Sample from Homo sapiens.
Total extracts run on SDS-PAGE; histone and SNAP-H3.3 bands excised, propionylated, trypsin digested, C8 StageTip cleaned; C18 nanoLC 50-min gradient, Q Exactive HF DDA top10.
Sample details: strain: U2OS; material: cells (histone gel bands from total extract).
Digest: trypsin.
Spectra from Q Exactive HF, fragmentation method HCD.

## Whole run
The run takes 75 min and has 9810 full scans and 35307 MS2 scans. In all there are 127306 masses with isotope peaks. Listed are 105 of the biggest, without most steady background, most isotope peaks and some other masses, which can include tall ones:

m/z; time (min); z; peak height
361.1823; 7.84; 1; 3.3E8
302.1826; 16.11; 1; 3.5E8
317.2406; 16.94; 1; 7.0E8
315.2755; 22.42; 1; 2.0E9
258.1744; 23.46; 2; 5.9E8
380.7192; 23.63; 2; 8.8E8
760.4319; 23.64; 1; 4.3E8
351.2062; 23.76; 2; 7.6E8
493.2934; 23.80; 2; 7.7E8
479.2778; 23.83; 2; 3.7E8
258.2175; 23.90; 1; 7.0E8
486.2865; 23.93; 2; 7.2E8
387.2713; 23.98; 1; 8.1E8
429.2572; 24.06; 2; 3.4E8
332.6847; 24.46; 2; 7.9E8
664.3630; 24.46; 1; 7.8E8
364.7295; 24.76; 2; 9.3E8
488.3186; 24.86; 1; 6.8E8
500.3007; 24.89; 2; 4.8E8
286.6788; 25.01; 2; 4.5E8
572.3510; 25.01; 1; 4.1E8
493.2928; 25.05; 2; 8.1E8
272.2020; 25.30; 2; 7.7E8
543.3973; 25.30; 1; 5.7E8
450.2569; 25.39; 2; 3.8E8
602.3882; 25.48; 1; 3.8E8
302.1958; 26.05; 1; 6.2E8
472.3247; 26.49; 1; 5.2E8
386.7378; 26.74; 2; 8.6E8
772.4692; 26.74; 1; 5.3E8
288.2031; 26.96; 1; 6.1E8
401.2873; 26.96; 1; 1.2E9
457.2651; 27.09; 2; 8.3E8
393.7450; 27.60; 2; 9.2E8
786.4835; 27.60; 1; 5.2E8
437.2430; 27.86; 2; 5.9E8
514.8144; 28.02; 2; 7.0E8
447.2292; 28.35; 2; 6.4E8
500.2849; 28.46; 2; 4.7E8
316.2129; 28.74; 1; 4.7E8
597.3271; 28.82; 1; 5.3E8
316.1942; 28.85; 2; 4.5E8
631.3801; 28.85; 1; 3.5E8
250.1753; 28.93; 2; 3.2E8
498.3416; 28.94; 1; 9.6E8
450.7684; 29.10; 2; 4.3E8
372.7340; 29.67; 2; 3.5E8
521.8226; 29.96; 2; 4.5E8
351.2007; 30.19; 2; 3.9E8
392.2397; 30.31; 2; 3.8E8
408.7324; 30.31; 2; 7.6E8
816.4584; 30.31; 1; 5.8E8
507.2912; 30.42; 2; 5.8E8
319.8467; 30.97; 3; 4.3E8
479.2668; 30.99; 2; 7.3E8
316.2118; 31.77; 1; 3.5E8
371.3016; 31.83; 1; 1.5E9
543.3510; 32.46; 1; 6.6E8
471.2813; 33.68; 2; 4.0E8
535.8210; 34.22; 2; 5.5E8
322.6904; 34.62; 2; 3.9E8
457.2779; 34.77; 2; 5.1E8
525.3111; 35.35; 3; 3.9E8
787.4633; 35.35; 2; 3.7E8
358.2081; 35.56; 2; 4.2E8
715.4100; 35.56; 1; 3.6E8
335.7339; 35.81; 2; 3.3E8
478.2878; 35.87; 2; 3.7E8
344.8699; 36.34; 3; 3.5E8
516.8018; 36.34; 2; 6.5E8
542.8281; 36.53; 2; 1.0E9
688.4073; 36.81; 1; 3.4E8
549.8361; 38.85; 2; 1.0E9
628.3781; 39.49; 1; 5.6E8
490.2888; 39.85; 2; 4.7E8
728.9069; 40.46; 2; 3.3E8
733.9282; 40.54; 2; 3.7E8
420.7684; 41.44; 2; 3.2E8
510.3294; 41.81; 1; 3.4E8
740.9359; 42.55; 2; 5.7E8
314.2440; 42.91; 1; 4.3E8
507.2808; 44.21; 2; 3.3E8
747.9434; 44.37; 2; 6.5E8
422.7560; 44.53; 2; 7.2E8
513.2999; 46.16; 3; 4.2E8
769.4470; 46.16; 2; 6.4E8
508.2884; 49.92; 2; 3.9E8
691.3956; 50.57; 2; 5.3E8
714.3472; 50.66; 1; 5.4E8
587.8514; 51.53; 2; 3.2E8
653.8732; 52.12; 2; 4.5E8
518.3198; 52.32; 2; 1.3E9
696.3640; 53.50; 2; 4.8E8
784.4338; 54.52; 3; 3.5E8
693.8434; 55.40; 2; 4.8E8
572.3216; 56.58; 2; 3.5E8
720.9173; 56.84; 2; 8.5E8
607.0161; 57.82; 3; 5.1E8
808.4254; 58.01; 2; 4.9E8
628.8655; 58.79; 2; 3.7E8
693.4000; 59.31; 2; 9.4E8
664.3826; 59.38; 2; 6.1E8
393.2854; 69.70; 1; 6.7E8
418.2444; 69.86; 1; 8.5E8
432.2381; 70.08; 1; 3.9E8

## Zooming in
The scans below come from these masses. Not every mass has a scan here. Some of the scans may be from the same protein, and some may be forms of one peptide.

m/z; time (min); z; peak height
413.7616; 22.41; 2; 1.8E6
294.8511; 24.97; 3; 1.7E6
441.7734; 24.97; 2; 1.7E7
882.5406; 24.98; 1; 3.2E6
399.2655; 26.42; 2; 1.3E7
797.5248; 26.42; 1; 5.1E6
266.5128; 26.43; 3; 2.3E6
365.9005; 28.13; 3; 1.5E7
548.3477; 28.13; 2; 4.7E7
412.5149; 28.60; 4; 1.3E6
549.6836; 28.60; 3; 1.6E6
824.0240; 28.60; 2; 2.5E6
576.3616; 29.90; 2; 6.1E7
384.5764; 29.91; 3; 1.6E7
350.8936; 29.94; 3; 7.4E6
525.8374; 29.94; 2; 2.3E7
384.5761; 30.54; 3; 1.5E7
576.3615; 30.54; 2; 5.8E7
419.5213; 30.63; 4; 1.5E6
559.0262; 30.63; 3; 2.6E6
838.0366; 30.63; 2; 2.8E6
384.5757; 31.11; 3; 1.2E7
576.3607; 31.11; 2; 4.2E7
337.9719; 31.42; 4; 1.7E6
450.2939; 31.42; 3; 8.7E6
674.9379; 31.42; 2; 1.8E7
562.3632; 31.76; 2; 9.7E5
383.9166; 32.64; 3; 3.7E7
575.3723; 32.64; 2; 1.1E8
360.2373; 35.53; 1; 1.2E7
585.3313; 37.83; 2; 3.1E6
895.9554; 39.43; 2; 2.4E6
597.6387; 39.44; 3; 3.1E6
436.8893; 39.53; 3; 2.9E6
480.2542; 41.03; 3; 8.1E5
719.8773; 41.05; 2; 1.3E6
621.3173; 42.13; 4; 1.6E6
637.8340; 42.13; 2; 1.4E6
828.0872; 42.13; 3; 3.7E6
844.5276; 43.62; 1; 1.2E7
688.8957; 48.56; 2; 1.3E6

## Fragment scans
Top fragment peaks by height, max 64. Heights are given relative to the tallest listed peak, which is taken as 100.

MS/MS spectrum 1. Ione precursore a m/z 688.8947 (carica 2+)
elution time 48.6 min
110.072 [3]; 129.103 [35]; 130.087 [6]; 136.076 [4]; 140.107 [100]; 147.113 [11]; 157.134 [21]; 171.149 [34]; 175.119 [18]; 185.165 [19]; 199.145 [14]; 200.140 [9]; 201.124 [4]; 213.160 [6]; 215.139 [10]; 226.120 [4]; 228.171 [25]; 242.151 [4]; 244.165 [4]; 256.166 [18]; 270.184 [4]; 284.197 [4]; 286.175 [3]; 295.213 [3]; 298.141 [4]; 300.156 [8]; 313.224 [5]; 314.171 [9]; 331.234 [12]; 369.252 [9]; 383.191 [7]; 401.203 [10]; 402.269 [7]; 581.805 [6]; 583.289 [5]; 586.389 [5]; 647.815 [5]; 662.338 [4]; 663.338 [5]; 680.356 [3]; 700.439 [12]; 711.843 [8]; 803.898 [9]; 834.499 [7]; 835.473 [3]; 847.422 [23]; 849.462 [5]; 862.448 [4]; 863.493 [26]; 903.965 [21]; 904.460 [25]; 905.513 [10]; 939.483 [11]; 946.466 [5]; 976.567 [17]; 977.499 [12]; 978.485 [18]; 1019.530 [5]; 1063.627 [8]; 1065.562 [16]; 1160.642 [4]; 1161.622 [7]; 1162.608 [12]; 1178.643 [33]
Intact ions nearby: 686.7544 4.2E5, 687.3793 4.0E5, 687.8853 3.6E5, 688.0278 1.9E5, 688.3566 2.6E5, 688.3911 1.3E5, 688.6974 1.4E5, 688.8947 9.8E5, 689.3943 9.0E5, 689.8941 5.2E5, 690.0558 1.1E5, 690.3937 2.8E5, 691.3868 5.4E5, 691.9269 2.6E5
Rank 1: VVDSLYNK(prop)AK(prop)K
ID confidence: probable
Interpreted peaks:
- y1-H2O, 129.103
- y1-NH3, 130.087
- immonium Y, 136.076
- y1, 147.113
- a2, 171.149
- b2, 199.145
- a3, 286.175
- y2-H2O, 313.224
- b3, 314.171
- y2, 331.234
- b4-H2O, 383.191
- b4, 401.203
- y3, 402.269
- y4, 586.389
- y5, 700.439
- y6, 863.493
- y7, 976.567
- y8, 1063.627
- y9-H2O, 1160.642
- y9-NH3, 1161.622
- y9, 1178.643

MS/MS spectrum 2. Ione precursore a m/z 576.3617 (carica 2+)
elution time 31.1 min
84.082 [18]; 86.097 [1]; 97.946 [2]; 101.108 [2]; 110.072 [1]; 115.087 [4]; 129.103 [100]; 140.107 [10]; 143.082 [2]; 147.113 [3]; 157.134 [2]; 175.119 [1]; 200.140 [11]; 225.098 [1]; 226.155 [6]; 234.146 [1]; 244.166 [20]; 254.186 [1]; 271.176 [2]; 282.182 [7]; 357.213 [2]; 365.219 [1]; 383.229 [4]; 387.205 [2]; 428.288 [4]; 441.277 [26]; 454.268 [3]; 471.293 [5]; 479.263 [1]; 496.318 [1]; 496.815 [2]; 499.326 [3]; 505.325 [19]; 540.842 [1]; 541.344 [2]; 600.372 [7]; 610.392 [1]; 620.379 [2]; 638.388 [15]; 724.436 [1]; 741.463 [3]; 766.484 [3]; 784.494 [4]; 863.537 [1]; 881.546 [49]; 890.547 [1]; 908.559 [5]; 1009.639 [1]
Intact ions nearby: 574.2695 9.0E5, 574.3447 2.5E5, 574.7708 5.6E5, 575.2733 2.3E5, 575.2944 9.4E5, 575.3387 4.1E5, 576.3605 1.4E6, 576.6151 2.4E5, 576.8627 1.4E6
Rank 1: AAKPK(prop)TAK(prop)PK
ID confidence: probable
Interpreted peaks:
- immonium K-NH3, 84.082
- immonium K, 101.108
- a2, 115.087
- y1-H2O, 129.103
- b2, 143.082
- y1, 147.113
- int AK, 200.140
- y2-H2O, 226.155
- y2, 244.166
- int PK(prop)-CO, 254.186
- b3, 271.176
- int PK(prop), 282.182
- int K(prop)TA, 357.213
- int PK(prop)T-H2O, 365.219
- int PK(prop)T, 383.229
- y3, 428.288
- y7 2+, 441.277
- int PK(prop)TA, 454.268
- y8-H2O 2+, 496.318
- y8-NH3 2+, 496.815
- y4, 499.326
- y8 2+, 505.325
- y9 2+, 540.842
- y9 2+ iso1, 541.344
- y5, 600.372
- int PK(prop)TAK(prop), 638.388
- b7, 724.436
- y6-H2O, 766.484
- y6, 784.494
- y7-H2O, 863.537
- y7, 881.546
- b8-H2O, 890.547
- b8, 908.559
- y8, 1009.639

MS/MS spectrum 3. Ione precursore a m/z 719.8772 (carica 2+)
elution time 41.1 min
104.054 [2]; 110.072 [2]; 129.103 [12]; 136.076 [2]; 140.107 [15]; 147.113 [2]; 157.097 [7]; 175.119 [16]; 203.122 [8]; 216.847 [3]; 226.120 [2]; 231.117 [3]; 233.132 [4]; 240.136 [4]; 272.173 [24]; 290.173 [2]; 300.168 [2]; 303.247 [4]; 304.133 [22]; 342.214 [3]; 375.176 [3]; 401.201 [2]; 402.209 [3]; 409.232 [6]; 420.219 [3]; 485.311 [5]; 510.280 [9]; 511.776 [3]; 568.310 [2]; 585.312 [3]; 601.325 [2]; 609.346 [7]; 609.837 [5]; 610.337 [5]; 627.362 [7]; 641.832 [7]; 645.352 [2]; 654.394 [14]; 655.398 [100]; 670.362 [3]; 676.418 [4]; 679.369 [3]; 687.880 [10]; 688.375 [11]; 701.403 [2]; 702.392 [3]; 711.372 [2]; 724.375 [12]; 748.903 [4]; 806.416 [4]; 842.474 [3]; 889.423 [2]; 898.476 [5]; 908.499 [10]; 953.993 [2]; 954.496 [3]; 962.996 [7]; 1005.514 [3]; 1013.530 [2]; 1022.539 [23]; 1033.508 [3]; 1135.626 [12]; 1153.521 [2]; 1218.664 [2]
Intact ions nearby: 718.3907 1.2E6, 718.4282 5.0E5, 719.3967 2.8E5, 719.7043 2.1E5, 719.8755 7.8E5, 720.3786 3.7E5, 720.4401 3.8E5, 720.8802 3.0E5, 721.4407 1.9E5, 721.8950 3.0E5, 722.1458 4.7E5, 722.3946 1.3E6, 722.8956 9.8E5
Rank 1: GVM(ox)INK(prop)DVTHPR
ID confidence: probable
Interpreted peaks:
- immonium M, 104.054
- immonium H, 110.072
- a2, 129.103
- b2, 157.097
- y1, 175.119
- b3-CH4SO, 240.136
- y2, 272.173
- b3, 304.133
- y3, 409.232
- y4, 510.280
- y8 2+, 511.776
- y9 2+, 568.310
- y5, 609.346
- y10-CH4SO 2+, 609.837
- y10-CH4SO 2+ iso1, 610.337
- y10 2+, 641.832
- p-CH4SO 2+, 687.880
- p-NH3 2+, 711.372
- y6, 724.375
- y7, 908.499
- y8-NH3, 1005.514
- y8, 1022.539
- y9, 1135.626
- y10-CH4SO, 1218.664

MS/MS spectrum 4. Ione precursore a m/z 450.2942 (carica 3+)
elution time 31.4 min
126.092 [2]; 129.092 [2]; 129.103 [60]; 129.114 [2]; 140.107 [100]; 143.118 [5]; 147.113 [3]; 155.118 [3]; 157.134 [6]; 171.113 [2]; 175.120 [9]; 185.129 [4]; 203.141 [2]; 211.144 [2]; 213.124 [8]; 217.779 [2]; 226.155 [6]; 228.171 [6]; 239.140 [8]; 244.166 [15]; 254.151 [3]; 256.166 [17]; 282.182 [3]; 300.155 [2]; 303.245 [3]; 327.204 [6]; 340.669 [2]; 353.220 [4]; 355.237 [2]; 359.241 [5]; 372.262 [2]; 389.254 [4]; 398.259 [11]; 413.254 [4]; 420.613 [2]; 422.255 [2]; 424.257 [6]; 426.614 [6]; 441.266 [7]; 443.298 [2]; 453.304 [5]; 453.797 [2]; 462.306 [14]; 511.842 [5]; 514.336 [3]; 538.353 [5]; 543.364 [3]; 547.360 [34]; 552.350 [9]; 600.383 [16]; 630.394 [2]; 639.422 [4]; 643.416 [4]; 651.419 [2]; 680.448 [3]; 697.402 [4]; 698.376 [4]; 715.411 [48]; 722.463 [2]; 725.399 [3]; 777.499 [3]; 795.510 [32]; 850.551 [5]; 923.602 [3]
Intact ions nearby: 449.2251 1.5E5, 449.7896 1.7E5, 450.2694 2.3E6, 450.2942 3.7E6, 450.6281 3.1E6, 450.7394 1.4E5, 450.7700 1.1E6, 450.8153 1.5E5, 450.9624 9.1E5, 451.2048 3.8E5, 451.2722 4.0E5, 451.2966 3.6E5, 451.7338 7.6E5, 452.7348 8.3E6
Rank 1: AK(prop)AVKPK(prop)AAKPK
ID confidence: probable
Interpreted peaks:
- y1-H2O, 129.103
- y1, 147.113
- y2-H2O, 226.155
- a2, 228.171
- b2-NH3, 239.140
- y2, 244.166
- b2, 256.166
- b3, 327.204
- int PK(prop)A, 353.220
- y3-NH3, 355.237
- y3, 372.262
- y7 2+, 398.259
- int PK(prop)AA, 424.257
- y11 3+, 426.614
- y4, 443.298
- b8 2+, 453.797
- y8 2+, 462.306
- y9 2+, 511.842
- y5, 514.336
- y10 2+, 547.360
- int PK(prop)AAK, 552.350
- y11 2+, 639.422
- b6, 651.419
- y7, 795.510
- y8, 923.602

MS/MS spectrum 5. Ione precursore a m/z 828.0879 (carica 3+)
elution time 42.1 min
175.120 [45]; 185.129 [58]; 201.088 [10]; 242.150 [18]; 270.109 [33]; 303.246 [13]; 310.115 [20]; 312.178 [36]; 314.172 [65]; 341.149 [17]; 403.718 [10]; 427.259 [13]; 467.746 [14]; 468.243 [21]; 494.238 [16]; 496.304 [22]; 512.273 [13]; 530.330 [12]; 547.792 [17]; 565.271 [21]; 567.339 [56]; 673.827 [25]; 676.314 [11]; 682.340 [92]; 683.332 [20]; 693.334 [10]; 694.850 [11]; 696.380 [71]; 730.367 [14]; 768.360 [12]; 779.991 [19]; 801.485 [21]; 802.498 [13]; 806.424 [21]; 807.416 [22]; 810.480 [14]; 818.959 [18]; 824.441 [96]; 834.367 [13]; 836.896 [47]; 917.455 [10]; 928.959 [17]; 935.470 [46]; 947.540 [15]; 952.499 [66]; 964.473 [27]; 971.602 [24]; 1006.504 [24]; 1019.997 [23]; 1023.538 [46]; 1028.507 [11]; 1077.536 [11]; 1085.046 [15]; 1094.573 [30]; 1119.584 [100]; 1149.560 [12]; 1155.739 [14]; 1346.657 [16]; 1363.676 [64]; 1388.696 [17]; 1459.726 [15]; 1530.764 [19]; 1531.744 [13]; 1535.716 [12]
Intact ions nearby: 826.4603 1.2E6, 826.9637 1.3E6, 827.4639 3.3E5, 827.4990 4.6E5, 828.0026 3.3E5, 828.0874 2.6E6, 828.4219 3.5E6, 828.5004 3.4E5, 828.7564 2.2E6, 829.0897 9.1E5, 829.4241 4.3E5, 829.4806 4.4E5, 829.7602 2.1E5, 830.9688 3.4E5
Rank 1: LAELQAK(prop)HGDPGDAAQQEAK(prop)HR
ID confidence: probable
Interpreted peaks:
- y1, 175.120
- b2, 185.129
- int AE, 201.088
- int LQ, 242.150
- int GDP, 270.109
- int HGD, 310.115
- y2, 312.178
- b3, 314.172
- int PGDA, 341.149
- y6-H2O 2+, 403.718
- b4, 427.259
- y7-H2O 2+, 467.746
- y7-NH3 2+, 468.243
- int K(prop)HGD, 494.238
- y3, 496.304
- y8 2+, 512.273
- y9 2+, 547.792
- y4, 567.339
- y12-NH3 2+, 673.827
- y12 2+, 682.340
- b13 2+, 694.850
- y5, 696.380
- b14 2+, 730.367
- y14 2+, 768.360
- y6-H2O, 806.424
- y6-NH3, 807.416
- b7, 810.480
- y6, 824.441
- y15 2+, 836.896
- y16 2+, 928.959
- y7-NH3, 935.470
- b8, 947.540
- y7, 952.499
- y17 2+, 964.473
- y8-NH3, 1006.504
- y18-NH3 2+, 1019.997
- y8, 1023.538
- y18 2+, 1028.507
- y9-NH3, 1077.536
- y19 2+, 1085.046
- y9, 1094.573
- b10, 1119.584
- y20 2+, 1149.560
- y12-NH3, 1346.657
- y12, 1363.676
- b13, 1388.696
- b14, 1459.726
- b15, 1530.764
- y14, 1535.716

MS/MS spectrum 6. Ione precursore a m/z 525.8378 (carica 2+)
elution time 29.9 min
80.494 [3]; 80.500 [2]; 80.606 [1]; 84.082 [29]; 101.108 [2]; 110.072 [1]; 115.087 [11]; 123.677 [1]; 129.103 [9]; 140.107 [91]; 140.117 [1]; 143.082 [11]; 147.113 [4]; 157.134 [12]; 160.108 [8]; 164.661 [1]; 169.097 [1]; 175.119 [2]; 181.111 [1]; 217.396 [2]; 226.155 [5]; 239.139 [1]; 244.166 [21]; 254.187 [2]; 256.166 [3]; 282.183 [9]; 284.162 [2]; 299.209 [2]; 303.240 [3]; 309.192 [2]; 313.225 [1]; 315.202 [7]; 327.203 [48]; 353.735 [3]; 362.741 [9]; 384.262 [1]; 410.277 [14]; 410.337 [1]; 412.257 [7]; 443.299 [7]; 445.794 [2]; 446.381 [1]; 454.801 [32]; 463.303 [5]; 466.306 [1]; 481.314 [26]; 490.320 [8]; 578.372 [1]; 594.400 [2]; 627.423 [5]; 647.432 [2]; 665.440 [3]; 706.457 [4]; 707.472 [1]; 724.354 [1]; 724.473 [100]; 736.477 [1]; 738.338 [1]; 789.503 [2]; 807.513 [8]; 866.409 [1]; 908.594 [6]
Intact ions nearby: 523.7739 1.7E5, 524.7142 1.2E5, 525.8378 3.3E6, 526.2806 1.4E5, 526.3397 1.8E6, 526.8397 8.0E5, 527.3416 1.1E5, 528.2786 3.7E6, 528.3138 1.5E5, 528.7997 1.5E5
Rank 1: AAK(prop)PK(prop)KAPK
ID confidence: probable
Interpreted peaks:
- immonium K-NH3, 84.082
- immonium K, 101.108
- a2, 115.087
- y1-H2O, 129.103
- b2, 143.082
- y1, 147.113
- int AP, 169.097
- y2-H2O, 226.155
- y2, 244.166
- int K(prop)P-CO, 254.187
- int AK(prop), 256.166
- int K(prop)P, 282.183
- a3, 299.209
- b3-H2O, 309.192
- int K(prop)K, 313.225
- y3, 315.202
- b3, 327.203
- y6 2+, 362.741
- int K(prop)KA, 384.262
- int PK(prop)K, 410.277
- y4, 443.299
- y7 2+, 454.801
- int K(prop)PK(prop), 466.306
- int PK(prop)KA, 481.314
- y8 2+, 490.320
- int PK(prop)KAP, 578.372
- int K(prop)PK(prop)K, 594.400
- y5, 627.423
- y6, 724.473
- b6, 736.477
- b7-H2O, 789.503
- b7, 807.513
- y7, 908.594

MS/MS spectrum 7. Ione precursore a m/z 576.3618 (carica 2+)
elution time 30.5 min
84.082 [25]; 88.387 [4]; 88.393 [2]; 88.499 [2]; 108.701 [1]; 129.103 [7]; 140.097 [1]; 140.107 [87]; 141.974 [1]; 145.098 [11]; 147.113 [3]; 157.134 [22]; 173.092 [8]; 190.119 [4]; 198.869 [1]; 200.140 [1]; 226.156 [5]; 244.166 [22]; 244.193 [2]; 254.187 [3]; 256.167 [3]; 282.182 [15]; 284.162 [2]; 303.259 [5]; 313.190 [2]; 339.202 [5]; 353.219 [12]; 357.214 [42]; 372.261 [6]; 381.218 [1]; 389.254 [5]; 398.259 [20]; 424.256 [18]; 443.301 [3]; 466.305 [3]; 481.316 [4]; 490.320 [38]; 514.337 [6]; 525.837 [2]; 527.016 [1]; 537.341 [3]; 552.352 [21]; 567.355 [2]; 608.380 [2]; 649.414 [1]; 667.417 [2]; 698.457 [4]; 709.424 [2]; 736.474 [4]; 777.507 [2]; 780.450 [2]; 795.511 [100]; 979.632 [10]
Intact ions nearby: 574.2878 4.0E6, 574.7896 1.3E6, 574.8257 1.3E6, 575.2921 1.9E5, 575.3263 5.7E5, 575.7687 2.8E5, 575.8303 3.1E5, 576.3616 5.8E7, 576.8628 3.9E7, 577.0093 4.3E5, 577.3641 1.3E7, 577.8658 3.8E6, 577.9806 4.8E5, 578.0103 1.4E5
Rank 1: TAK(prop)PK(prop)AAKPK
ID confidence: probable
Interpreted peaks:
- immonium K-NH3, 84.082
- y1-H2O, 129.103
- a2, 145.098
- y1, 147.113
- b2, 173.092
- int AK, 200.140
- y2-H2O, 226.156
- y2, 244.166
- int K(prop)P-CO, 254.187
- int AK(prop), 256.167
- int K(prop)P, 282.182
- b3-H2O, 339.202
- int AK(prop)P, 353.219
- b3, 357.214
- y3, 372.261
- y7 2+, 398.259
- int PK(prop)AA, 424.256
- y4, 443.301
- int K(prop)PK(prop), 466.305
- y8 2+, 490.320
- y5, 514.337
- y9 2+, 525.837
- int AK(prop)PK(prop), 537.341
- int PK(prop)AAK, 552.352
- p-H2O 2+, 567.355
- y6, 698.457
- b6, 709.424
- y7, 795.511
- y8, 979.632

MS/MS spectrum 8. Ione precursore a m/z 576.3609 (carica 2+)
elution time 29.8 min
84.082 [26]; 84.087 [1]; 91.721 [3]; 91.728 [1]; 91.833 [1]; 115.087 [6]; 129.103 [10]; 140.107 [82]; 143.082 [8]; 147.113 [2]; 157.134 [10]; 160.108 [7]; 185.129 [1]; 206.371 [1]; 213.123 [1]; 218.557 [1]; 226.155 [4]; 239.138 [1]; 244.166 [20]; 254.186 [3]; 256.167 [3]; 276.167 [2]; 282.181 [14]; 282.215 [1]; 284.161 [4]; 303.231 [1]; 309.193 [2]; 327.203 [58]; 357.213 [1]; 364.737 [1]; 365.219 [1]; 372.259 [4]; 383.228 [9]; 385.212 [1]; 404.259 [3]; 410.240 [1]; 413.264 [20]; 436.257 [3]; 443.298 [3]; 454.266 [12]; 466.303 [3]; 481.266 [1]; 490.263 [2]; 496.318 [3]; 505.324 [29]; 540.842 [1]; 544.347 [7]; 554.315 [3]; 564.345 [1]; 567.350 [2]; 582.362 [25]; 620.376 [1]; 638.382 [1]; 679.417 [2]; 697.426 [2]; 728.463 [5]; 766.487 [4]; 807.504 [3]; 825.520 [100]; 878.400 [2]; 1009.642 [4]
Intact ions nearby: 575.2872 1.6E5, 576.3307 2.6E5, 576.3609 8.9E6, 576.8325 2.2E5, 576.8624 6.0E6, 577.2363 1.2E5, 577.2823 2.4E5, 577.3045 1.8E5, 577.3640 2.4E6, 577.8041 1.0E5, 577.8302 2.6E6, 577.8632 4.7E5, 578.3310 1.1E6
The same precursor as scan 2. A modification may sit on another residue here, which would move the fragments between the two sites. The peaks in common include that scan's b2, y1, y2, y8, y8 2+ and y9 2+.
Rank 1: AAK(prop)PK(prop)TAKPK
ID confidence: probable
Interpreted peaks:
- immonium K-NH3, 84.082
- a2, 115.087
- y1-H2O, 129.103
- b2, 143.082
- y1, 147.113
- y2-H2O, 226.155
- y2, 244.166
- int K(prop)P-CO, 254.186
- int AK(prop), 256.167
- int K(prop)P, 282.181
- b3-H2O, 309.193
- b3, 327.203
- int K(prop)TA, 357.213
- y6 2+, 364.737
- int PK(prop)T-H2O, 365.219
- y3, 372.259
- int PK(prop)T, 383.228
- y7-H2O 2+, 404.259
- y7 2+, 413.264
- y4, 443.298
- int PK(prop)TA, 454.266
- int K(prop)PK(prop), 466.303
- y8-H2O 2+, 496.318
- y8 2+, 505.324
- y9 2+, 540.842
- y5, 544.347
- int K(prop)PK(prop)T, 567.350
- int PK(prop)TAK, 582.362
- int PK(prop)TAKP, 679.417
- y6, 728.463
- y7-H2O, 807.504
- y7, 825.520
- y8, 1009.642

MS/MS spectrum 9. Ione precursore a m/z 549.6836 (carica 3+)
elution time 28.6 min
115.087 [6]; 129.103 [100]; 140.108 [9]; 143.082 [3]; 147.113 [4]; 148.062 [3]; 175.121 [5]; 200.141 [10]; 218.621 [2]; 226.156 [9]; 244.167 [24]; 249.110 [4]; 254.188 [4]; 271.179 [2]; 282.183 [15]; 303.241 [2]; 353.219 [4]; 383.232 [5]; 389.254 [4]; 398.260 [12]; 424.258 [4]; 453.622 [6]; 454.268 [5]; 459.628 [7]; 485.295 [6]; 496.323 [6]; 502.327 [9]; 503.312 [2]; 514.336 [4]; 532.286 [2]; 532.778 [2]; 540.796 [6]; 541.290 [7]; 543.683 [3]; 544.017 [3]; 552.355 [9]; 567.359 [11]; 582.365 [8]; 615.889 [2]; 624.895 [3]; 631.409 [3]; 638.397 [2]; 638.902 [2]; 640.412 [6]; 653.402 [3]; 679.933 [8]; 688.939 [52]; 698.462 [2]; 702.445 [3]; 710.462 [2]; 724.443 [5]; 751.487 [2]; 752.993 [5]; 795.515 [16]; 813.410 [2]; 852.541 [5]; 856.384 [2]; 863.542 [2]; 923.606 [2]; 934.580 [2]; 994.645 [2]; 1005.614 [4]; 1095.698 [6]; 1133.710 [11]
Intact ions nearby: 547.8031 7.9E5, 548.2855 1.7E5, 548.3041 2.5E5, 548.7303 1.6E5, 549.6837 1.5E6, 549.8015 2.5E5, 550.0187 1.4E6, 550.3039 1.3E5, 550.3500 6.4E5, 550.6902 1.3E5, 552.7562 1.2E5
Compared with scan 7, this peptide measures about 495.32 Da heavier. Shared peaks include scan 7's y1, y2, y5, y6, y7 and y7 2+. Moved by the same mass: that scan's b3 to 852.541 (b8 here).
Rank 1: AAKPK(prop)TAKPK(prop)AAKPK
ID confidence: probable
Interpreted peaks:
- a2, 115.087
- y1-H2O, 129.103
- b2, 143.082
- y1, 147.113
- int AK, 200.141
- y2-H2O, 226.156
- y2, 244.167
- int PK(prop)-CO, 254.188
- b3, 271.179
- int PK(prop), 282.183
- int PK(prop)A, 353.219
- int PK(prop)T, 383.232
- y7 2+, 398.260
- int PK(prop)AA, 424.258
- int PK(prop)TA, 454.268
- y12 3+, 459.628
- y13 3+, 502.327
- y5, 514.336
- p-H2O 3+, 543.683
- p-H2O 3+ iso1, 544.017
- b5, 552.355
- b10 2+, 567.359
- int PK(prop)TAK, 582.365
- y11-H2O 2+, 631.409
- b12 2+, 638.397
- b12 2+ iso1, 638.902
- y11 2+, 640.412
- b6, 653.402
- y12-H2O 2+, 679.933
- y12 2+, 688.939
- y6, 698.462
- b13 2+, 702.445
- b7, 724.443
- y13 2+, 752.993
- y7, 795.515
- b8, 852.541
- y8, 923.606
- y9, 994.645
- y10, 1095.698
- b10, 1133.710

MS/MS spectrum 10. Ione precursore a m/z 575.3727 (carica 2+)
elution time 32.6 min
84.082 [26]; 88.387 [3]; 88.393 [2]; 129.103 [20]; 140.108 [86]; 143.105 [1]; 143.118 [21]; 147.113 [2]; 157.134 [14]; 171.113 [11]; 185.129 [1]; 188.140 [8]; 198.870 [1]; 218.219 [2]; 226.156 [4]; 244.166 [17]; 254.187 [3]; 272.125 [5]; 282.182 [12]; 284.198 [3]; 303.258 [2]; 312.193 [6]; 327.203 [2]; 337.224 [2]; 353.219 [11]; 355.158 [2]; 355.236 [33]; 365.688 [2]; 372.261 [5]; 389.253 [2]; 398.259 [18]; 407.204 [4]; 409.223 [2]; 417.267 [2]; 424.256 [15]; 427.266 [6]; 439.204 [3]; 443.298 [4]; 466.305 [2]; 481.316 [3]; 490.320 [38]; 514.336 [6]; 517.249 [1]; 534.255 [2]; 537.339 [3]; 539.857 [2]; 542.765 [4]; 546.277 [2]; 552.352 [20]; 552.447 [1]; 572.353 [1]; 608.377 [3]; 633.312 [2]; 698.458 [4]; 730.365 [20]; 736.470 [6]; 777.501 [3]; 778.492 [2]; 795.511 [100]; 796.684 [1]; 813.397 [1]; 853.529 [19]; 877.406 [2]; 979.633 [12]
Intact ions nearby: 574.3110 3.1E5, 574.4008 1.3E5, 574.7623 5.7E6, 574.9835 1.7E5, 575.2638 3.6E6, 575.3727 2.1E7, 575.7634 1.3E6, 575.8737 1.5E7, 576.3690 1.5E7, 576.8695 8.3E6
Against scan 4, the neutral mass is about 199.13 Da lighter. Recurring here: that scan's y1, y2, y3, y4, y5, y7 and y7 2+. Shifted by that mass, divided by the ion's charge: scan 4's y11 2+ to 539.857 (y9 2+ here).
Rank 1: AVK(prop)PK(prop)AAKPK
ID confidence: probable
Interpreted peaks:
- immonium K-NH3, 84.082
- y1-H2O, 129.103
- a2, 143.118
- y1, 147.113
- b2, 171.113
- y2-H2O, 226.156
- y2, 244.166
- int K(prop)P-CO, 254.187
- int K(prop)P, 282.182
- int VK(prop), 284.198
- int K(prop)AA, 327.203
- b3-H2O, 337.224
- int PK(prop)A, 353.219
- b3, 355.236
- y3, 372.261
- y7 2+, 398.259
- int PK(prop)AA, 424.256
- y4, 443.298
- int K(prop)PK(prop), 466.305
- y8 2+, 490.320
- y5, 514.336
- int K(prop)PK(prop)A, 537.339
- y9 2+, 539.857
- int PK(prop)AAK, 552.352
- y6, 698.458
- b7, 778.492
- y7, 795.511
- y8, 979.633

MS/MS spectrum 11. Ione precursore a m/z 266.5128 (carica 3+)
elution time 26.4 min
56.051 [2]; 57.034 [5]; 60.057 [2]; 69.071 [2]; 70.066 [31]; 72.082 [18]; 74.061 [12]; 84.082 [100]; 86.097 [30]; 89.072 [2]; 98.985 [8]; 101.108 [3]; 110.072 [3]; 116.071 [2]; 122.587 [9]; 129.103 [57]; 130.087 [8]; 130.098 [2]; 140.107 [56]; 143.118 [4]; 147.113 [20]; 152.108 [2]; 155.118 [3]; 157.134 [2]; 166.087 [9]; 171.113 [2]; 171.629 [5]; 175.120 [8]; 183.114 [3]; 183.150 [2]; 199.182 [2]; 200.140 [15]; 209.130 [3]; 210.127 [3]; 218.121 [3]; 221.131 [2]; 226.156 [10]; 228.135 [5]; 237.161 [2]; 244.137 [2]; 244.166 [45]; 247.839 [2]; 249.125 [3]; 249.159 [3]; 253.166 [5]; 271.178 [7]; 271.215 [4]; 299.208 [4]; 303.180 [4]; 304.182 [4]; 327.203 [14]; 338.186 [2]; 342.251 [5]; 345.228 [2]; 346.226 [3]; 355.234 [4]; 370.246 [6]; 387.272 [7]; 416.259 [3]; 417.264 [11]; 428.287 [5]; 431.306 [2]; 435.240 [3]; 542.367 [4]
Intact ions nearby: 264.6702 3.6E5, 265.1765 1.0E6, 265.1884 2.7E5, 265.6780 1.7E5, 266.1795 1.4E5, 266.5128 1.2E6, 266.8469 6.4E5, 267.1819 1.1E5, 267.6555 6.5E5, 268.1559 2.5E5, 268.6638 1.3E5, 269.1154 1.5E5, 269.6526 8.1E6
Compared with scan 4, this peptide measures about 551.34 Da lighter. Recurring here: that scan's y1 and y2. Moved by the same mass, divided by the ion's charge: that scan's y7 2+ to 122.587 (y2 2+ here).
Rank 1: AKAVK(prop)PK
ID confidence: probable
Interpreted peaks:
- immonium P, 70.066
- immonium V, 72.082
- y1 2+, 74.061
- immonium K-NH3, 84.082
- immonium K, 101.108
- y2 2+, 122.587
- y1-H2O, 129.103
- y1-NH3, 130.087
- y1, 147.113
- b2-NH3, 183.114
- b2, 200.140
- y2-H2O, 226.156
- y2, 244.166
- b3-H2O, 253.166
- b3, 271.178
- int KAV, 299.208
- a4, 342.251
- y6-NH3 2+, 355.234
- b4, 370.246
- y3, 428.287

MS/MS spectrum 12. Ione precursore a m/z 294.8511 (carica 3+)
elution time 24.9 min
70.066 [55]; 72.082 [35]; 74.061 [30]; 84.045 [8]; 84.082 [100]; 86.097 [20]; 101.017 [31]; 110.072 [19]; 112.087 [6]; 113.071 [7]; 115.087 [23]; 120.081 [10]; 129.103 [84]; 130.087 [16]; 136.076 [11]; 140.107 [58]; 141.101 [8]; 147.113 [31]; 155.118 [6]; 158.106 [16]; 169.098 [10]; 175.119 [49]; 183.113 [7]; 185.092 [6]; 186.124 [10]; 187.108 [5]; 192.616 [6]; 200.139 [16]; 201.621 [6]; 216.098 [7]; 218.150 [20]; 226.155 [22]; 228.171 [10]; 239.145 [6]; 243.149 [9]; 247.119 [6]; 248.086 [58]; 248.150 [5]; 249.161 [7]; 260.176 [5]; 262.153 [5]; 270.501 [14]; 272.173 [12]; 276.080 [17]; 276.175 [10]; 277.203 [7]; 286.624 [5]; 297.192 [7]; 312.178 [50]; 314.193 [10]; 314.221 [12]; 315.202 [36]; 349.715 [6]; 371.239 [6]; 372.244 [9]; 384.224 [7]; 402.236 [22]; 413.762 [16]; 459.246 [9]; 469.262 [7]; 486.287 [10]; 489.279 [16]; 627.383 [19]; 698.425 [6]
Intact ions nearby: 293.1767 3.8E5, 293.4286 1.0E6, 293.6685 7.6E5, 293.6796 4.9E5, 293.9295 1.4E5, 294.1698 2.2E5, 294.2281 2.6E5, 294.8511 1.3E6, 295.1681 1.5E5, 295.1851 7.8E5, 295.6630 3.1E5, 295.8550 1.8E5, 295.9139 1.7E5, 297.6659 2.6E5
Rank 1: K(prop)APKSPAK
ID confidence: likely
Other contenders: (prop)-KAPKSPAK (unlikely)
Interpreted peaks for the first candidate:
- immonium P, 70.066
- y1 2+, 74.061
- immonium K-NH3, 84.082
- y1-H2O, 129.103
- y1-NH3, 130.087
- y1, 147.113
- y3 2+, 158.106
- y4-H2O 2+, 192.616
- y2-H2O, 200.139
- y4 2+, 201.621
- y2, 218.150
- a2, 228.171
- y3-H2O, 297.192
- y6 2+, 314.193
- y3, 315.202
- y7 2+, 349.715
- y4-H2O, 384.224
- y4, 402.236
- y6, 627.383
- y7, 698.425

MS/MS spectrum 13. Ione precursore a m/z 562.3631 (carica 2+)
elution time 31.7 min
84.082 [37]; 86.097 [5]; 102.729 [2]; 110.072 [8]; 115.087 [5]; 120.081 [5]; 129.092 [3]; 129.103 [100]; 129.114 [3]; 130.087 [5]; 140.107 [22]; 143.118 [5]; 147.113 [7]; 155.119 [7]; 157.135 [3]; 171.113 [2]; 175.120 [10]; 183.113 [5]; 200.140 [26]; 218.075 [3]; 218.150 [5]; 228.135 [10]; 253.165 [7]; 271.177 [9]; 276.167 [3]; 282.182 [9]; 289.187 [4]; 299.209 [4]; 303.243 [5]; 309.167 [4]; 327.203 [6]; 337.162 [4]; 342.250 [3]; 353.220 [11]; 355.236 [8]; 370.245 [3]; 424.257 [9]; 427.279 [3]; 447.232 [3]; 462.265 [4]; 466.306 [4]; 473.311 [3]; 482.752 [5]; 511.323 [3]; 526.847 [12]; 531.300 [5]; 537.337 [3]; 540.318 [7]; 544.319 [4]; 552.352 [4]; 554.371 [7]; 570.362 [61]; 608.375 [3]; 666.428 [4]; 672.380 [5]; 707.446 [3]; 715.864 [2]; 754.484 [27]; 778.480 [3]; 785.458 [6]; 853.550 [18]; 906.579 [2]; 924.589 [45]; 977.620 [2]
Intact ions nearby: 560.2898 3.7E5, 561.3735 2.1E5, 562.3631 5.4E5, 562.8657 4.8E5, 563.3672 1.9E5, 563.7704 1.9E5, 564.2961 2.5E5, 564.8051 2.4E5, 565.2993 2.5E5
Against scan 4, this peptide measures about 225.15 Da lighter. The peaks in common include scan 4's y1. Shifted by that mass, divided by the ion's charge: scan 4's y4 to 218.150 (y2 here), y5 to 289.187 (y3 here), y7 to 570.362 (y5 here), y11 2+ to 526.847 (y9 2+ here).
Rank 1: AKAVK(prop)PK(prop)AAK
ID confidence: probable
Interpreted peaks:
- immonium K-NH3, 84.082
- y1-H2O, 129.103
- y1-NH3, 130.087
- int AV-CO, 143.118
- y1, 147.113
- int AV, 171.113
- b2-NH3, 183.113
- b2, 200.140
- y2, 218.150
- b3-H2O, 253.165
- b3, 271.177
- int K(prop)P, 282.182
- y3, 289.187
- int KAV, 299.209
- int K(prop)AA, 327.203
- a4, 342.250
- b4-NH3, 353.220
- int AVK(prop), 355.236
- b4, 370.245
- int PK(prop)AA, 424.257
- y7 2+, 427.279
- int K(prop)PK(prop), 466.306
- y4, 473.311
- y9 2+, 526.847
- b5-NH3, 537.337
- b5, 554.371
- y5, 570.362
- y6, 754.484
- y7, 853.550
- b8, 906.579
- y8, 924.589
- b9, 977.620

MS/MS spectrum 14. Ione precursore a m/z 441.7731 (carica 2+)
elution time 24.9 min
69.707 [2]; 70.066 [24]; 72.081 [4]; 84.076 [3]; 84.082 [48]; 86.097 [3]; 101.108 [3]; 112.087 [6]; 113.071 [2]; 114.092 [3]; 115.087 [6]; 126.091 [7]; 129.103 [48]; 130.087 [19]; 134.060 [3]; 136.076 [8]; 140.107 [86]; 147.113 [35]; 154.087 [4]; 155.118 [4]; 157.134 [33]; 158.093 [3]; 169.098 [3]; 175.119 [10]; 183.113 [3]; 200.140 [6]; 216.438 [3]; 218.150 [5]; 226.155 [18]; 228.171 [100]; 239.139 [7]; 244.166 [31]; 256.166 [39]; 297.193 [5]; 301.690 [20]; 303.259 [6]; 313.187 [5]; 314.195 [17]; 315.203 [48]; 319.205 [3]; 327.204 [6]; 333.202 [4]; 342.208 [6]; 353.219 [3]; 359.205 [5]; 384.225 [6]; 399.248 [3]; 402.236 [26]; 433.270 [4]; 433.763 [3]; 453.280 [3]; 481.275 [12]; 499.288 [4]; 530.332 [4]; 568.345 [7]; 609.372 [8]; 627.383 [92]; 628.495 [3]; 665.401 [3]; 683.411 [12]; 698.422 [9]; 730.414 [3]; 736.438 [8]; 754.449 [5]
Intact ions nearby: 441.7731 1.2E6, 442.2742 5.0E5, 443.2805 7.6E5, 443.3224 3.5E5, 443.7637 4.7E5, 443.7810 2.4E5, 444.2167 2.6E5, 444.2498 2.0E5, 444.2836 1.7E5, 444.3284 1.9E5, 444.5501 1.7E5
Rank 1: K(prop)APKSPAK
ID confidence: probable
Interpreted peaks:
- immonium P, 70.066
- immonium K-NH3, 84.082
- immonium K, 101.108
- y1-H2O, 129.103
- y1-NH3, 130.087
- y1, 147.113
- a1, 157.134
- int AP, 169.098
- y2-H2O, 200.140
- y2, 218.150
- int PK, 226.155
- a2, 228.171
- b2-NH3, 239.139
- b2, 256.166
- y3-H2O, 297.193
- int PKS, 313.187
- y6 2+, 314.195
- y3, 315.203
- b6 2+, 333.202
- b3, 353.219
- y4-H2O, 384.225
- y4, 402.236
- int PKSPA, 481.275
- y5, 530.332
- b5, 568.345
- y6-H2O, 609.372
- y6, 627.383
- b6, 665.401
- y7, 698.422
- b7, 736.438

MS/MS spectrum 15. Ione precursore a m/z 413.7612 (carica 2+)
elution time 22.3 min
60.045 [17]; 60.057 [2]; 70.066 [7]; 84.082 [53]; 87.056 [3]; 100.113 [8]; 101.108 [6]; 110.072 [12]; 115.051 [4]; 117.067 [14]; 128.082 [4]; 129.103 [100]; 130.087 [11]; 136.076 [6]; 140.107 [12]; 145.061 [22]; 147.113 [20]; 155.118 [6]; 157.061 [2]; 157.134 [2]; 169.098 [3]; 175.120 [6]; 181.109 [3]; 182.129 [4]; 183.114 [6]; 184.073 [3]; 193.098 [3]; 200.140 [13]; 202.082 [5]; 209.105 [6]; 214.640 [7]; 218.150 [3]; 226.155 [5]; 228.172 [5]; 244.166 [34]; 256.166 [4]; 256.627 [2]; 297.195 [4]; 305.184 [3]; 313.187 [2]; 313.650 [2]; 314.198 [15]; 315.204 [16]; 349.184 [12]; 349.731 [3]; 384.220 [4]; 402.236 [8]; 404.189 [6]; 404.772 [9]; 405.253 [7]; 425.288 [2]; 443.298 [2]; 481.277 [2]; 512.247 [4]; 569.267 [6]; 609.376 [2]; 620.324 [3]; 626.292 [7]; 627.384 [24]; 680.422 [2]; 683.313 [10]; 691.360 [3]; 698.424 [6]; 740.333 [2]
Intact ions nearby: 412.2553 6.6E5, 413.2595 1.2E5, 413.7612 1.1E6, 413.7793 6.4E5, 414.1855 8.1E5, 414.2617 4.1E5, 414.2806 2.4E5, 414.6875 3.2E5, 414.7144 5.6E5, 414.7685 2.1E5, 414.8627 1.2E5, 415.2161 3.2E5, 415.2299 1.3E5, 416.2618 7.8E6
Against scan 14, this peptide measures about 56.02 Da lighter. Shared peaks include scan 14's y1, y2, y3, y4, y6, y6 2+ and y7. Shifted by that mass, divided by the ion's charge: that scan's b2 to 200.140, b3 to 297.195, b6 to 609.376, b6 2+ to 305.184, b7 to 680.422.
Rank 1: KAPKSPAK
ID confidence: confident
Interpreted peaks:
- immonium S, 60.045
- immonium P, 70.066
- immonium K-NH3, 84.082
- a1, 101.108
- y1-H2O, 129.103
- y1-NH3, 130.087
- y1, 147.113
- b2-H2O, 182.129
- b2-NH3, 183.114
- b2, 200.140
- y2, 218.150
- b3, 297.195
- b6 2+, 305.184
- int PKS, 313.187
- y6 2+, 314.198
- y3, 315.204
- y4-H2O, 384.220
- y4, 402.236
- p-NH3 2+, 405.253
- b4, 425.288
- int PKSPA, 481.277
- b6, 609.376
- y6, 627.384
- b7, 680.422
- y7, 698.424

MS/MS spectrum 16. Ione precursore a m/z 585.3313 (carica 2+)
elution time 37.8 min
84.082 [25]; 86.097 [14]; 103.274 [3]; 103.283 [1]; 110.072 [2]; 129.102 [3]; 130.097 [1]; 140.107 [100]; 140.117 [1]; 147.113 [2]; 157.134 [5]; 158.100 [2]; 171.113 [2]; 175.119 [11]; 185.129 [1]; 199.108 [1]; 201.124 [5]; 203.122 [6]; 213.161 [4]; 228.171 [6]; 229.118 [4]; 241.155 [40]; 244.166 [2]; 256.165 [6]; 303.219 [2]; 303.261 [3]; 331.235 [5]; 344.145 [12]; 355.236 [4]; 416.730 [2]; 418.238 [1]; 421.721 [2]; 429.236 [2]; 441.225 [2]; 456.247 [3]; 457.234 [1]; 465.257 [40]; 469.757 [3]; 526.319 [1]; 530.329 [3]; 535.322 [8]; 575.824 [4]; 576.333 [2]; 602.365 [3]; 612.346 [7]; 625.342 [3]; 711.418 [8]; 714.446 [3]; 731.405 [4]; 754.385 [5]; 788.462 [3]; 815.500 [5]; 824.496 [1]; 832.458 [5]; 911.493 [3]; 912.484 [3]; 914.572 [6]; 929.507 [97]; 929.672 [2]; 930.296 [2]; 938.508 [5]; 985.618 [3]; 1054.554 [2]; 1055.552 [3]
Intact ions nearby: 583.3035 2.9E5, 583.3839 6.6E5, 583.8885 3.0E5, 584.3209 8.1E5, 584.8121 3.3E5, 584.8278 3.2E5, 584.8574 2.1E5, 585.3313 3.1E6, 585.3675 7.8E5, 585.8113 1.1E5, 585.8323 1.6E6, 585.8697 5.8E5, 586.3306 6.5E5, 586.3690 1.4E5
Rank 1: IDDIVSGHK(prop)K with an M+2 precursor
ID confidence: possible
Interpreted peaks:
- immonium K-NH3, 84.082
- immonium L/I, 86.097
- immonium H, 110.072
- y1-H2O, 129.102
- y1, 147.113
- a2, 201.124
- b2, 229.118
- y2, 331.235
- b3, 344.145
- a4, 429.236
- b4, 457.234
- y5, 612.346
- y6, 711.418
- y7, 824.496
- y9, 1054.554
- y9 iso1, 1055.552

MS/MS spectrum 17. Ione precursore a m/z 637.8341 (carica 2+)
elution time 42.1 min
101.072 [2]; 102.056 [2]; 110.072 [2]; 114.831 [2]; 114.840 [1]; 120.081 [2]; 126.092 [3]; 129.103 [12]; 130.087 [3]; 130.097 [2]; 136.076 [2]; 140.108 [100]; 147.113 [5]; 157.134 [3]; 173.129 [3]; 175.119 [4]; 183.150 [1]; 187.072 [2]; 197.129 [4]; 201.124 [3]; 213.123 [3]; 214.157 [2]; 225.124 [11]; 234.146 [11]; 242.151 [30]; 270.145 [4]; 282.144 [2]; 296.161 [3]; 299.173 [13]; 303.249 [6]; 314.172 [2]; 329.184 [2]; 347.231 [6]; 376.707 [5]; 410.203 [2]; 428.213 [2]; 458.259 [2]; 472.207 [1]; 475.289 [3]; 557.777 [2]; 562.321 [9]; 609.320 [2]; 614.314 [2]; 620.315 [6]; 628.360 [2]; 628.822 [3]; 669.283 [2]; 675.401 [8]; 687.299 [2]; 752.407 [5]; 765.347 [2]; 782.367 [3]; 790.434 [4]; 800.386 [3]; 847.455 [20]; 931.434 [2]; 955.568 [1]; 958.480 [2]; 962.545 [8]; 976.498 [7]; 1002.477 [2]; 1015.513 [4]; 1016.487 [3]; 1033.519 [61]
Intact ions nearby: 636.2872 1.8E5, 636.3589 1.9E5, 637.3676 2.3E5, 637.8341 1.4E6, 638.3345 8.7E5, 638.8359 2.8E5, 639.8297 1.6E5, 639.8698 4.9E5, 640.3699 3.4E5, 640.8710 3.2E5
Rank 1: GK(prop)GEGDLSQLSK
ID confidence: probable
Interpreted peaks:
- immonium Q, 101.072
- immonium E, 102.056
- y1-H2O, 129.103
- y1-NH3, 130.087
- y1, 147.113
- int LS-CO, 173.129
- int GE, 187.072
- int LS, 201.124
- a2, 214.157
- b2-NH3, 225.124
- y2, 234.146
- b2, 242.151
- b3-NH3, 282.144
- b3, 299.173
- int LSQ, 329.184
- y3, 347.231
- b4-H2O, 410.203
- b4, 428.213
- y4-NH3, 458.259
- y4, 475.289
- y5, 562.321
- y11 2+, 609.320
- y6, 675.401
- b8-H2O, 782.367
- y7, 790.434
- b8, 800.386
- y8, 847.455
- y9-H2O, 958.480
- y9, 976.498
- y10-H2O, 1015.513
- y10-NH3, 1016.487
- y10, 1033.519

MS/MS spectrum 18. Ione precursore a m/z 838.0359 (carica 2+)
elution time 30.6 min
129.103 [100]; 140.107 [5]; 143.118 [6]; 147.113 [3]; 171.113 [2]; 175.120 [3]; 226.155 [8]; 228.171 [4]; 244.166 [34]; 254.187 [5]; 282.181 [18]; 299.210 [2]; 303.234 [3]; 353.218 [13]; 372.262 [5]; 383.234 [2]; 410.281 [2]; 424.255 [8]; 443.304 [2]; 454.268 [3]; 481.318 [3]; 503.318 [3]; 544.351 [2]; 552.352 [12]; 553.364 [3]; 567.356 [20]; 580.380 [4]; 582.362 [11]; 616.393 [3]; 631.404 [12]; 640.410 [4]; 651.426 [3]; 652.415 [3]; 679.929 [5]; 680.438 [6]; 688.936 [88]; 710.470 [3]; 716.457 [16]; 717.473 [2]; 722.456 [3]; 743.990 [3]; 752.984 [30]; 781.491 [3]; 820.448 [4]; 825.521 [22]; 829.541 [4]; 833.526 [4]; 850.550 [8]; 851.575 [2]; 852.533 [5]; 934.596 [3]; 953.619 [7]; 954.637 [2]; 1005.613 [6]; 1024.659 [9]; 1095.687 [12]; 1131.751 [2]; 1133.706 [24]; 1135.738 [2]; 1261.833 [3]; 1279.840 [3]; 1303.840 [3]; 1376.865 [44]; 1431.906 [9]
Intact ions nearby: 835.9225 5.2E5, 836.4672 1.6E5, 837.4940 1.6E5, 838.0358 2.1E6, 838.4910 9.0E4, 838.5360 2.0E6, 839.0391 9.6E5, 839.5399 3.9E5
Relative to scan 2, this peptide measures about 523.35 Da heavier. The peaks in common include that scan's y1 and y2. Moved by the same mass: that scan's b8 to 1431.906 (b13 here).
Rank 1: AVKPK(prop)AAKPK(prop)TAKPK
ID confidence: probable
Interpreted peaks:
- y1-H2O, 129.103
- a2, 143.118
- y1, 147.113
- b2, 171.113
- y2-H2O, 226.155
- int VK, 228.171
- y2, 244.166
- b3-NH3, 282.181
- b3, 299.210
- b7-NH3 2+, 353.218
- y3, 372.262
- int PK(prop)AA, 424.255
- y4, 443.304
- int PK(prop)TA, 454.268
- int KPK(prop)A, 481.318
- y5, 544.351
- int PK(prop)AAK, 552.352
- b5, 580.380
- int PK(prop)TAK, 582.362
- y11-H2O 2+, 631.404
- y11 2+, 640.410
- b6, 651.426
- b12 2+, 652.415
- y12-H2O 2+, 679.929
- y12 2+, 688.936
- b13 2+, 716.457
- b7, 722.456
- y13 2+, 752.984
- y7, 825.521
- b8-NH3, 833.526
- b8, 850.550
- y8, 953.619
- y9, 1024.659
- y10, 1095.687
- y12, 1376.865
- b13, 1431.906

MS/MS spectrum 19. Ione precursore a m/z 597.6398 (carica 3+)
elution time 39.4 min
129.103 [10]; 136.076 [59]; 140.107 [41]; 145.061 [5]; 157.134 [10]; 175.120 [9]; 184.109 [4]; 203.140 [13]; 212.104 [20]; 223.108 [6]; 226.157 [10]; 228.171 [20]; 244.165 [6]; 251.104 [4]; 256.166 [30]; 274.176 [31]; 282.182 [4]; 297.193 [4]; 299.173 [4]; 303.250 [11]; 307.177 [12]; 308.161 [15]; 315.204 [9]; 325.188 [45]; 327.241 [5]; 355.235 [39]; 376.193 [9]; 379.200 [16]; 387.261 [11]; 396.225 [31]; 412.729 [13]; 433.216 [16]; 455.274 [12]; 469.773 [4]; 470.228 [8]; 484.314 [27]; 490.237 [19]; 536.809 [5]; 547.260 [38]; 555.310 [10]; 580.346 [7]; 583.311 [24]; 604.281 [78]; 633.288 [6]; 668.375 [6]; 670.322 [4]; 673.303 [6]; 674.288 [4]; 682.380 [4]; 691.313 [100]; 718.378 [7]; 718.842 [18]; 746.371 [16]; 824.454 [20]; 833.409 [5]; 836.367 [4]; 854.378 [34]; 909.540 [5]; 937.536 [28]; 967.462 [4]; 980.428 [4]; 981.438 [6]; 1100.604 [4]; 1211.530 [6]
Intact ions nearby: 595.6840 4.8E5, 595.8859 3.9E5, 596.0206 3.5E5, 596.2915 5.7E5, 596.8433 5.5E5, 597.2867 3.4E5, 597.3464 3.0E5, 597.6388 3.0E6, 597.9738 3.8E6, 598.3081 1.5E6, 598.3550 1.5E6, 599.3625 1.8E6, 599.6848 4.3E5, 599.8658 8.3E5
Rank 1: K(prop)AVPKEDIYSGGGGGGSR
ID confidence: probable
Other contenders: (prop)-KAVPKEDIYSGGGGGGSR (unlikely)
Interpreted peaks for the first candidate:
- immonium Y, 136.076
- int SG, 145.061
- a1, 157.134
- y1, 175.120
- int YS-CO, 223.108
- int PK, 226.157
- a2, 228.171
- int YS, 251.104
- b2, 256.166
- b5-NH3 2+, 282.182
- a3, 327.241
- b3, 355.235
- y4, 376.193
- b7 2+, 412.729
- y5, 433.216
- int PKED, 470.228
- y6, 490.237
- y7, 547.260
- int PKEDI, 583.311
- y8, 604.281
- y14 2+, 670.322
- y9-H2O, 673.303
- y9-NH3, 674.288
- y9, 691.313
- y15 2+, 718.842
- int PKEDIY, 746.371
- b7, 824.454
- y10-H2O, 836.367
- y10, 854.378
- a8, 909.540
- b8, 937.536
- y11, 967.462
- b9, 1100.604
- y13, 1211.530

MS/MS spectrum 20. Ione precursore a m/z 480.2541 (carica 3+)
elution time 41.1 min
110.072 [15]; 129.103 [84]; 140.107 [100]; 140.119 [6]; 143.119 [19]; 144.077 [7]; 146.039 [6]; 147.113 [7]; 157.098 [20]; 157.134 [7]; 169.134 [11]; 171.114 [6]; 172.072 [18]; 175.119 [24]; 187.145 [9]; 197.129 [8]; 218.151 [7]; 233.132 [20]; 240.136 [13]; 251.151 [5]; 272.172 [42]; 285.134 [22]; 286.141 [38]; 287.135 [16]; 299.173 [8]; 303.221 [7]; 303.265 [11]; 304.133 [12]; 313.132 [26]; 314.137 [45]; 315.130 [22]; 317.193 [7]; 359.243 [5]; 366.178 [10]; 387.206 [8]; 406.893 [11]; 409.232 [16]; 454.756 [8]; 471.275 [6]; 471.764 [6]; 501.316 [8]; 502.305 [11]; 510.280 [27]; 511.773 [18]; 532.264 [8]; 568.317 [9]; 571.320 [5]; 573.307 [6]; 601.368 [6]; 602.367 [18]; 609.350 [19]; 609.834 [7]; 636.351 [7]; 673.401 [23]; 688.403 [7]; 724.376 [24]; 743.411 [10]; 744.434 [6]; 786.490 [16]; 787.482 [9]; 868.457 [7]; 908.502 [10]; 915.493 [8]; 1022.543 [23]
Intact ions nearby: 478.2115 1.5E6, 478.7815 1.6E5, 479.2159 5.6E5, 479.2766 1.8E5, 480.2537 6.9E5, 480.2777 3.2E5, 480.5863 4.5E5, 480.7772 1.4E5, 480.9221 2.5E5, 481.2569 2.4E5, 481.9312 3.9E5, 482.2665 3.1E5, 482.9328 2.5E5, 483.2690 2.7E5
The same neutral mass as scan 3, in a different charge state and at about the same time. Recurring here: that scan's y3, y4, y5, y6, y7, y8, y8 2+ and y9 2+.
Rank 1: GVM(ox)INK(prop)DVTHPR
ID confidence: probable
Interpreted peaks:
- immonium H, 110.072
- a2, 129.103
- b2, 157.098
- y1, 175.119
- b3-CH4SO, 240.136
- y2, 272.172
- b3, 304.133
- y3, 409.232
- y7 2+, 454.756
- y4, 510.280
- y8 2+, 511.773
- y9 2+, 568.317
- y5, 609.350
- y6, 724.376
- y7, 908.502
- y8, 1022.543

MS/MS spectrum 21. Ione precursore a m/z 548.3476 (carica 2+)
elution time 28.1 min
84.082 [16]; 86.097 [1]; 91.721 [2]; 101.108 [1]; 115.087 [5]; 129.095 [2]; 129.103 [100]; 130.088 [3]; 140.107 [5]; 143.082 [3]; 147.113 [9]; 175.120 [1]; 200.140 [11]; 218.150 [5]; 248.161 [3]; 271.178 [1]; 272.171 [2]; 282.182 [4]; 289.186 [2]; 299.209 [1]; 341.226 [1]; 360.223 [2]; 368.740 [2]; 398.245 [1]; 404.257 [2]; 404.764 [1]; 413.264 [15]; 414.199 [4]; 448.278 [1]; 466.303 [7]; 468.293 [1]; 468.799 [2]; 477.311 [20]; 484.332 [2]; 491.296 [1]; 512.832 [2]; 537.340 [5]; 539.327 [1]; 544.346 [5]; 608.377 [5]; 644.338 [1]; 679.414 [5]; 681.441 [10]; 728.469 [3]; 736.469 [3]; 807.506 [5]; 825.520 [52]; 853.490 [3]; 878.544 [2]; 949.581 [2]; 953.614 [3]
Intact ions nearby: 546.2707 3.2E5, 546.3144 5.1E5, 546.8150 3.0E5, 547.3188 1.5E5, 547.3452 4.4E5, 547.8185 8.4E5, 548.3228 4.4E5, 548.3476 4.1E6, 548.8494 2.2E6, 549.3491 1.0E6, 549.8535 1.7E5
Rank 1: AAKPK(prop)K(prop)AAAK
ID confidence: probable
Interpreted peaks:
- immonium K-NH3, 84.082
- immonium K, 101.108
- a2, 115.087
- y1-H2O, 129.103
- y1-NH3, 130.088
- b2, 143.082
- y1, 147.113
- y2-H2O, 200.140
- y2, 218.150
- b3, 271.178
- int PK(prop), 282.182
- y3, 289.186
- y4, 360.223
- b6 2+, 368.740
- b7 2+, 404.257
- y7 2+, 413.264
- int PK(prop)K(prop), 466.303
- y8-NH3 2+, 468.799
- y8 2+, 477.311
- y9 2+, 512.832
- int PK(prop)K(prop)A, 537.340
- y5, 544.346
- int PK(prop)K(prop)AA, 608.377
- int PK(prop)K(prop)AAA, 679.414
- y6, 728.469
- b6, 736.469
- b7, 807.506
- y7, 825.520
- b8, 878.544
- b9, 949.581
- y8, 953.614

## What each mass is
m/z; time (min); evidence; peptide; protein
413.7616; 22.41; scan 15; KAPKSPAK; H1-4
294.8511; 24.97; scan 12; K(prop)APKSPAK (site uncertain); H1-4
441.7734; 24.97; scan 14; K(prop)APKSPAK; H1-4
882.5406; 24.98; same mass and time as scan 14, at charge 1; K(prop)APKSPAK; H1-4
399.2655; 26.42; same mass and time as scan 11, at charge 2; AKAVK(prop)PK; H1-4 (or a close relative)
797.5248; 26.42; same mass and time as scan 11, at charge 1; AKAVK(prop)PK; H1-4 (or a close relative)
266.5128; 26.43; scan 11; AKAVK(prop)PK; H1-4 (or a close relative)
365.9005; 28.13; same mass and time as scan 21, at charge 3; AAKPK(prop)K(prop)AAAK; H1-4
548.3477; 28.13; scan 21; AAKPK(prop)K(prop)AAAK; H1-4
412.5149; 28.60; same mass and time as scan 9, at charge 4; AAKPK(prop)TAKPK(prop)AAKPK; H1-4
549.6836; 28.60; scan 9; AAKPK(prop)TAKPK(prop)AAKPK; H1-4
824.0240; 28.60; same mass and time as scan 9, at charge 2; AAKPK(prop)TAKPK(prop)AAKPK; H1-4
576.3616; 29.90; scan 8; AAK(prop)PK(prop)TAKPK; H1-4
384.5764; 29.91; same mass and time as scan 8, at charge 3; AAK(prop)PK(prop)TAKPK; H1-4
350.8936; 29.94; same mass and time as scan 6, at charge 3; AAK(prop)PK(prop)KAPK; H1-4
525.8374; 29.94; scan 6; AAK(prop)PK(prop)KAPK; H1-4
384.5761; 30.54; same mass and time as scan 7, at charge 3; TAK(prop)PK(prop)AAKPK; H1-4
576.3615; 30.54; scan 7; TAK(prop)PK(prop)AAKPK; H1-4
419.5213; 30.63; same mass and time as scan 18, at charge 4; AVKPK(prop)AAKPK(prop)TAKPK; H1-4
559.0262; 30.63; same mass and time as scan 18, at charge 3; AVKPK(prop)AAKPK(prop)TAKPK; H1-4
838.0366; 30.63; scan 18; AVKPK(prop)AAKPK(prop)TAKPK; H1-4
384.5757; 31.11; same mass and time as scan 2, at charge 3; AAKPK(prop)TAK(prop)PK; H1-4
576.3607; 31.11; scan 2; AAKPK(prop)TAK(prop)PK; H1-4
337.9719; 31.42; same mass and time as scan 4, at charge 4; AK(prop)AVKPK(prop)AAKPK; H1-4 (or a close relative)
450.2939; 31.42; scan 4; AK(prop)AVKPK(prop)AAKPK; H1-4 (or a close relative)
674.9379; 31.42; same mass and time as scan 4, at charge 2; AK(prop)AVKPK(prop)AAKPK; H1-4 (or a close relative)
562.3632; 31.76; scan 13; AKAVK(prop)PK(prop)AAK; H1-4 (or a close relative)
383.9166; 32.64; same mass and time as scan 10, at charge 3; AVK(prop)PK(prop)AAKPK; H1-4 (or a close relative)
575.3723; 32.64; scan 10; AVK(prop)PK(prop)AAKPK; H1-4 (or a close relative)
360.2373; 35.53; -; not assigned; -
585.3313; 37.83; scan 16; IDDIVSGHK(prop)K with an M+2 precursor (only a guess); CCT3, if the peptide is right
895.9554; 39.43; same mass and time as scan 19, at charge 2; K(prop)AVPKEDIYSGGGGGGSR (site uncertain); HNRNPA0
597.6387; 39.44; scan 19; K(prop)AVPKEDIYSGGGGGGSR (site uncertain); HNRNPA0
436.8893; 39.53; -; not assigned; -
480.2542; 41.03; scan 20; GVM(ox)INK(prop)DVTHPR; CCT3
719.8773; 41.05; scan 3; GVM(ox)INK(prop)DVTHPR; CCT3
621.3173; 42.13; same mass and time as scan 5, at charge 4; LAELQAK(prop)HGDPGDAAQQEAK(prop)HR; PDCD5
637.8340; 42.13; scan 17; GK(prop)GEGDLSQLSK; CWC15
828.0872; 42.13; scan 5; LAELQAK(prop)HGDPGDAAQQEAK(prop)HR; PDCD5
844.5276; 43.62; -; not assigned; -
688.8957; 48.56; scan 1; VVDSLYNK(prop)AK(prop)K; PSMD11

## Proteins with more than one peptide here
- Scans 2, 4, 6, 7, 8, 9, 10, 11, 12, 13, 14, 15, 18 and 21: 11 peptides of Histone H1.4 (H1-4, P10412). These scans cover residues 178-217 of its 219 residues. 4 of the peptides could also come from a close relative.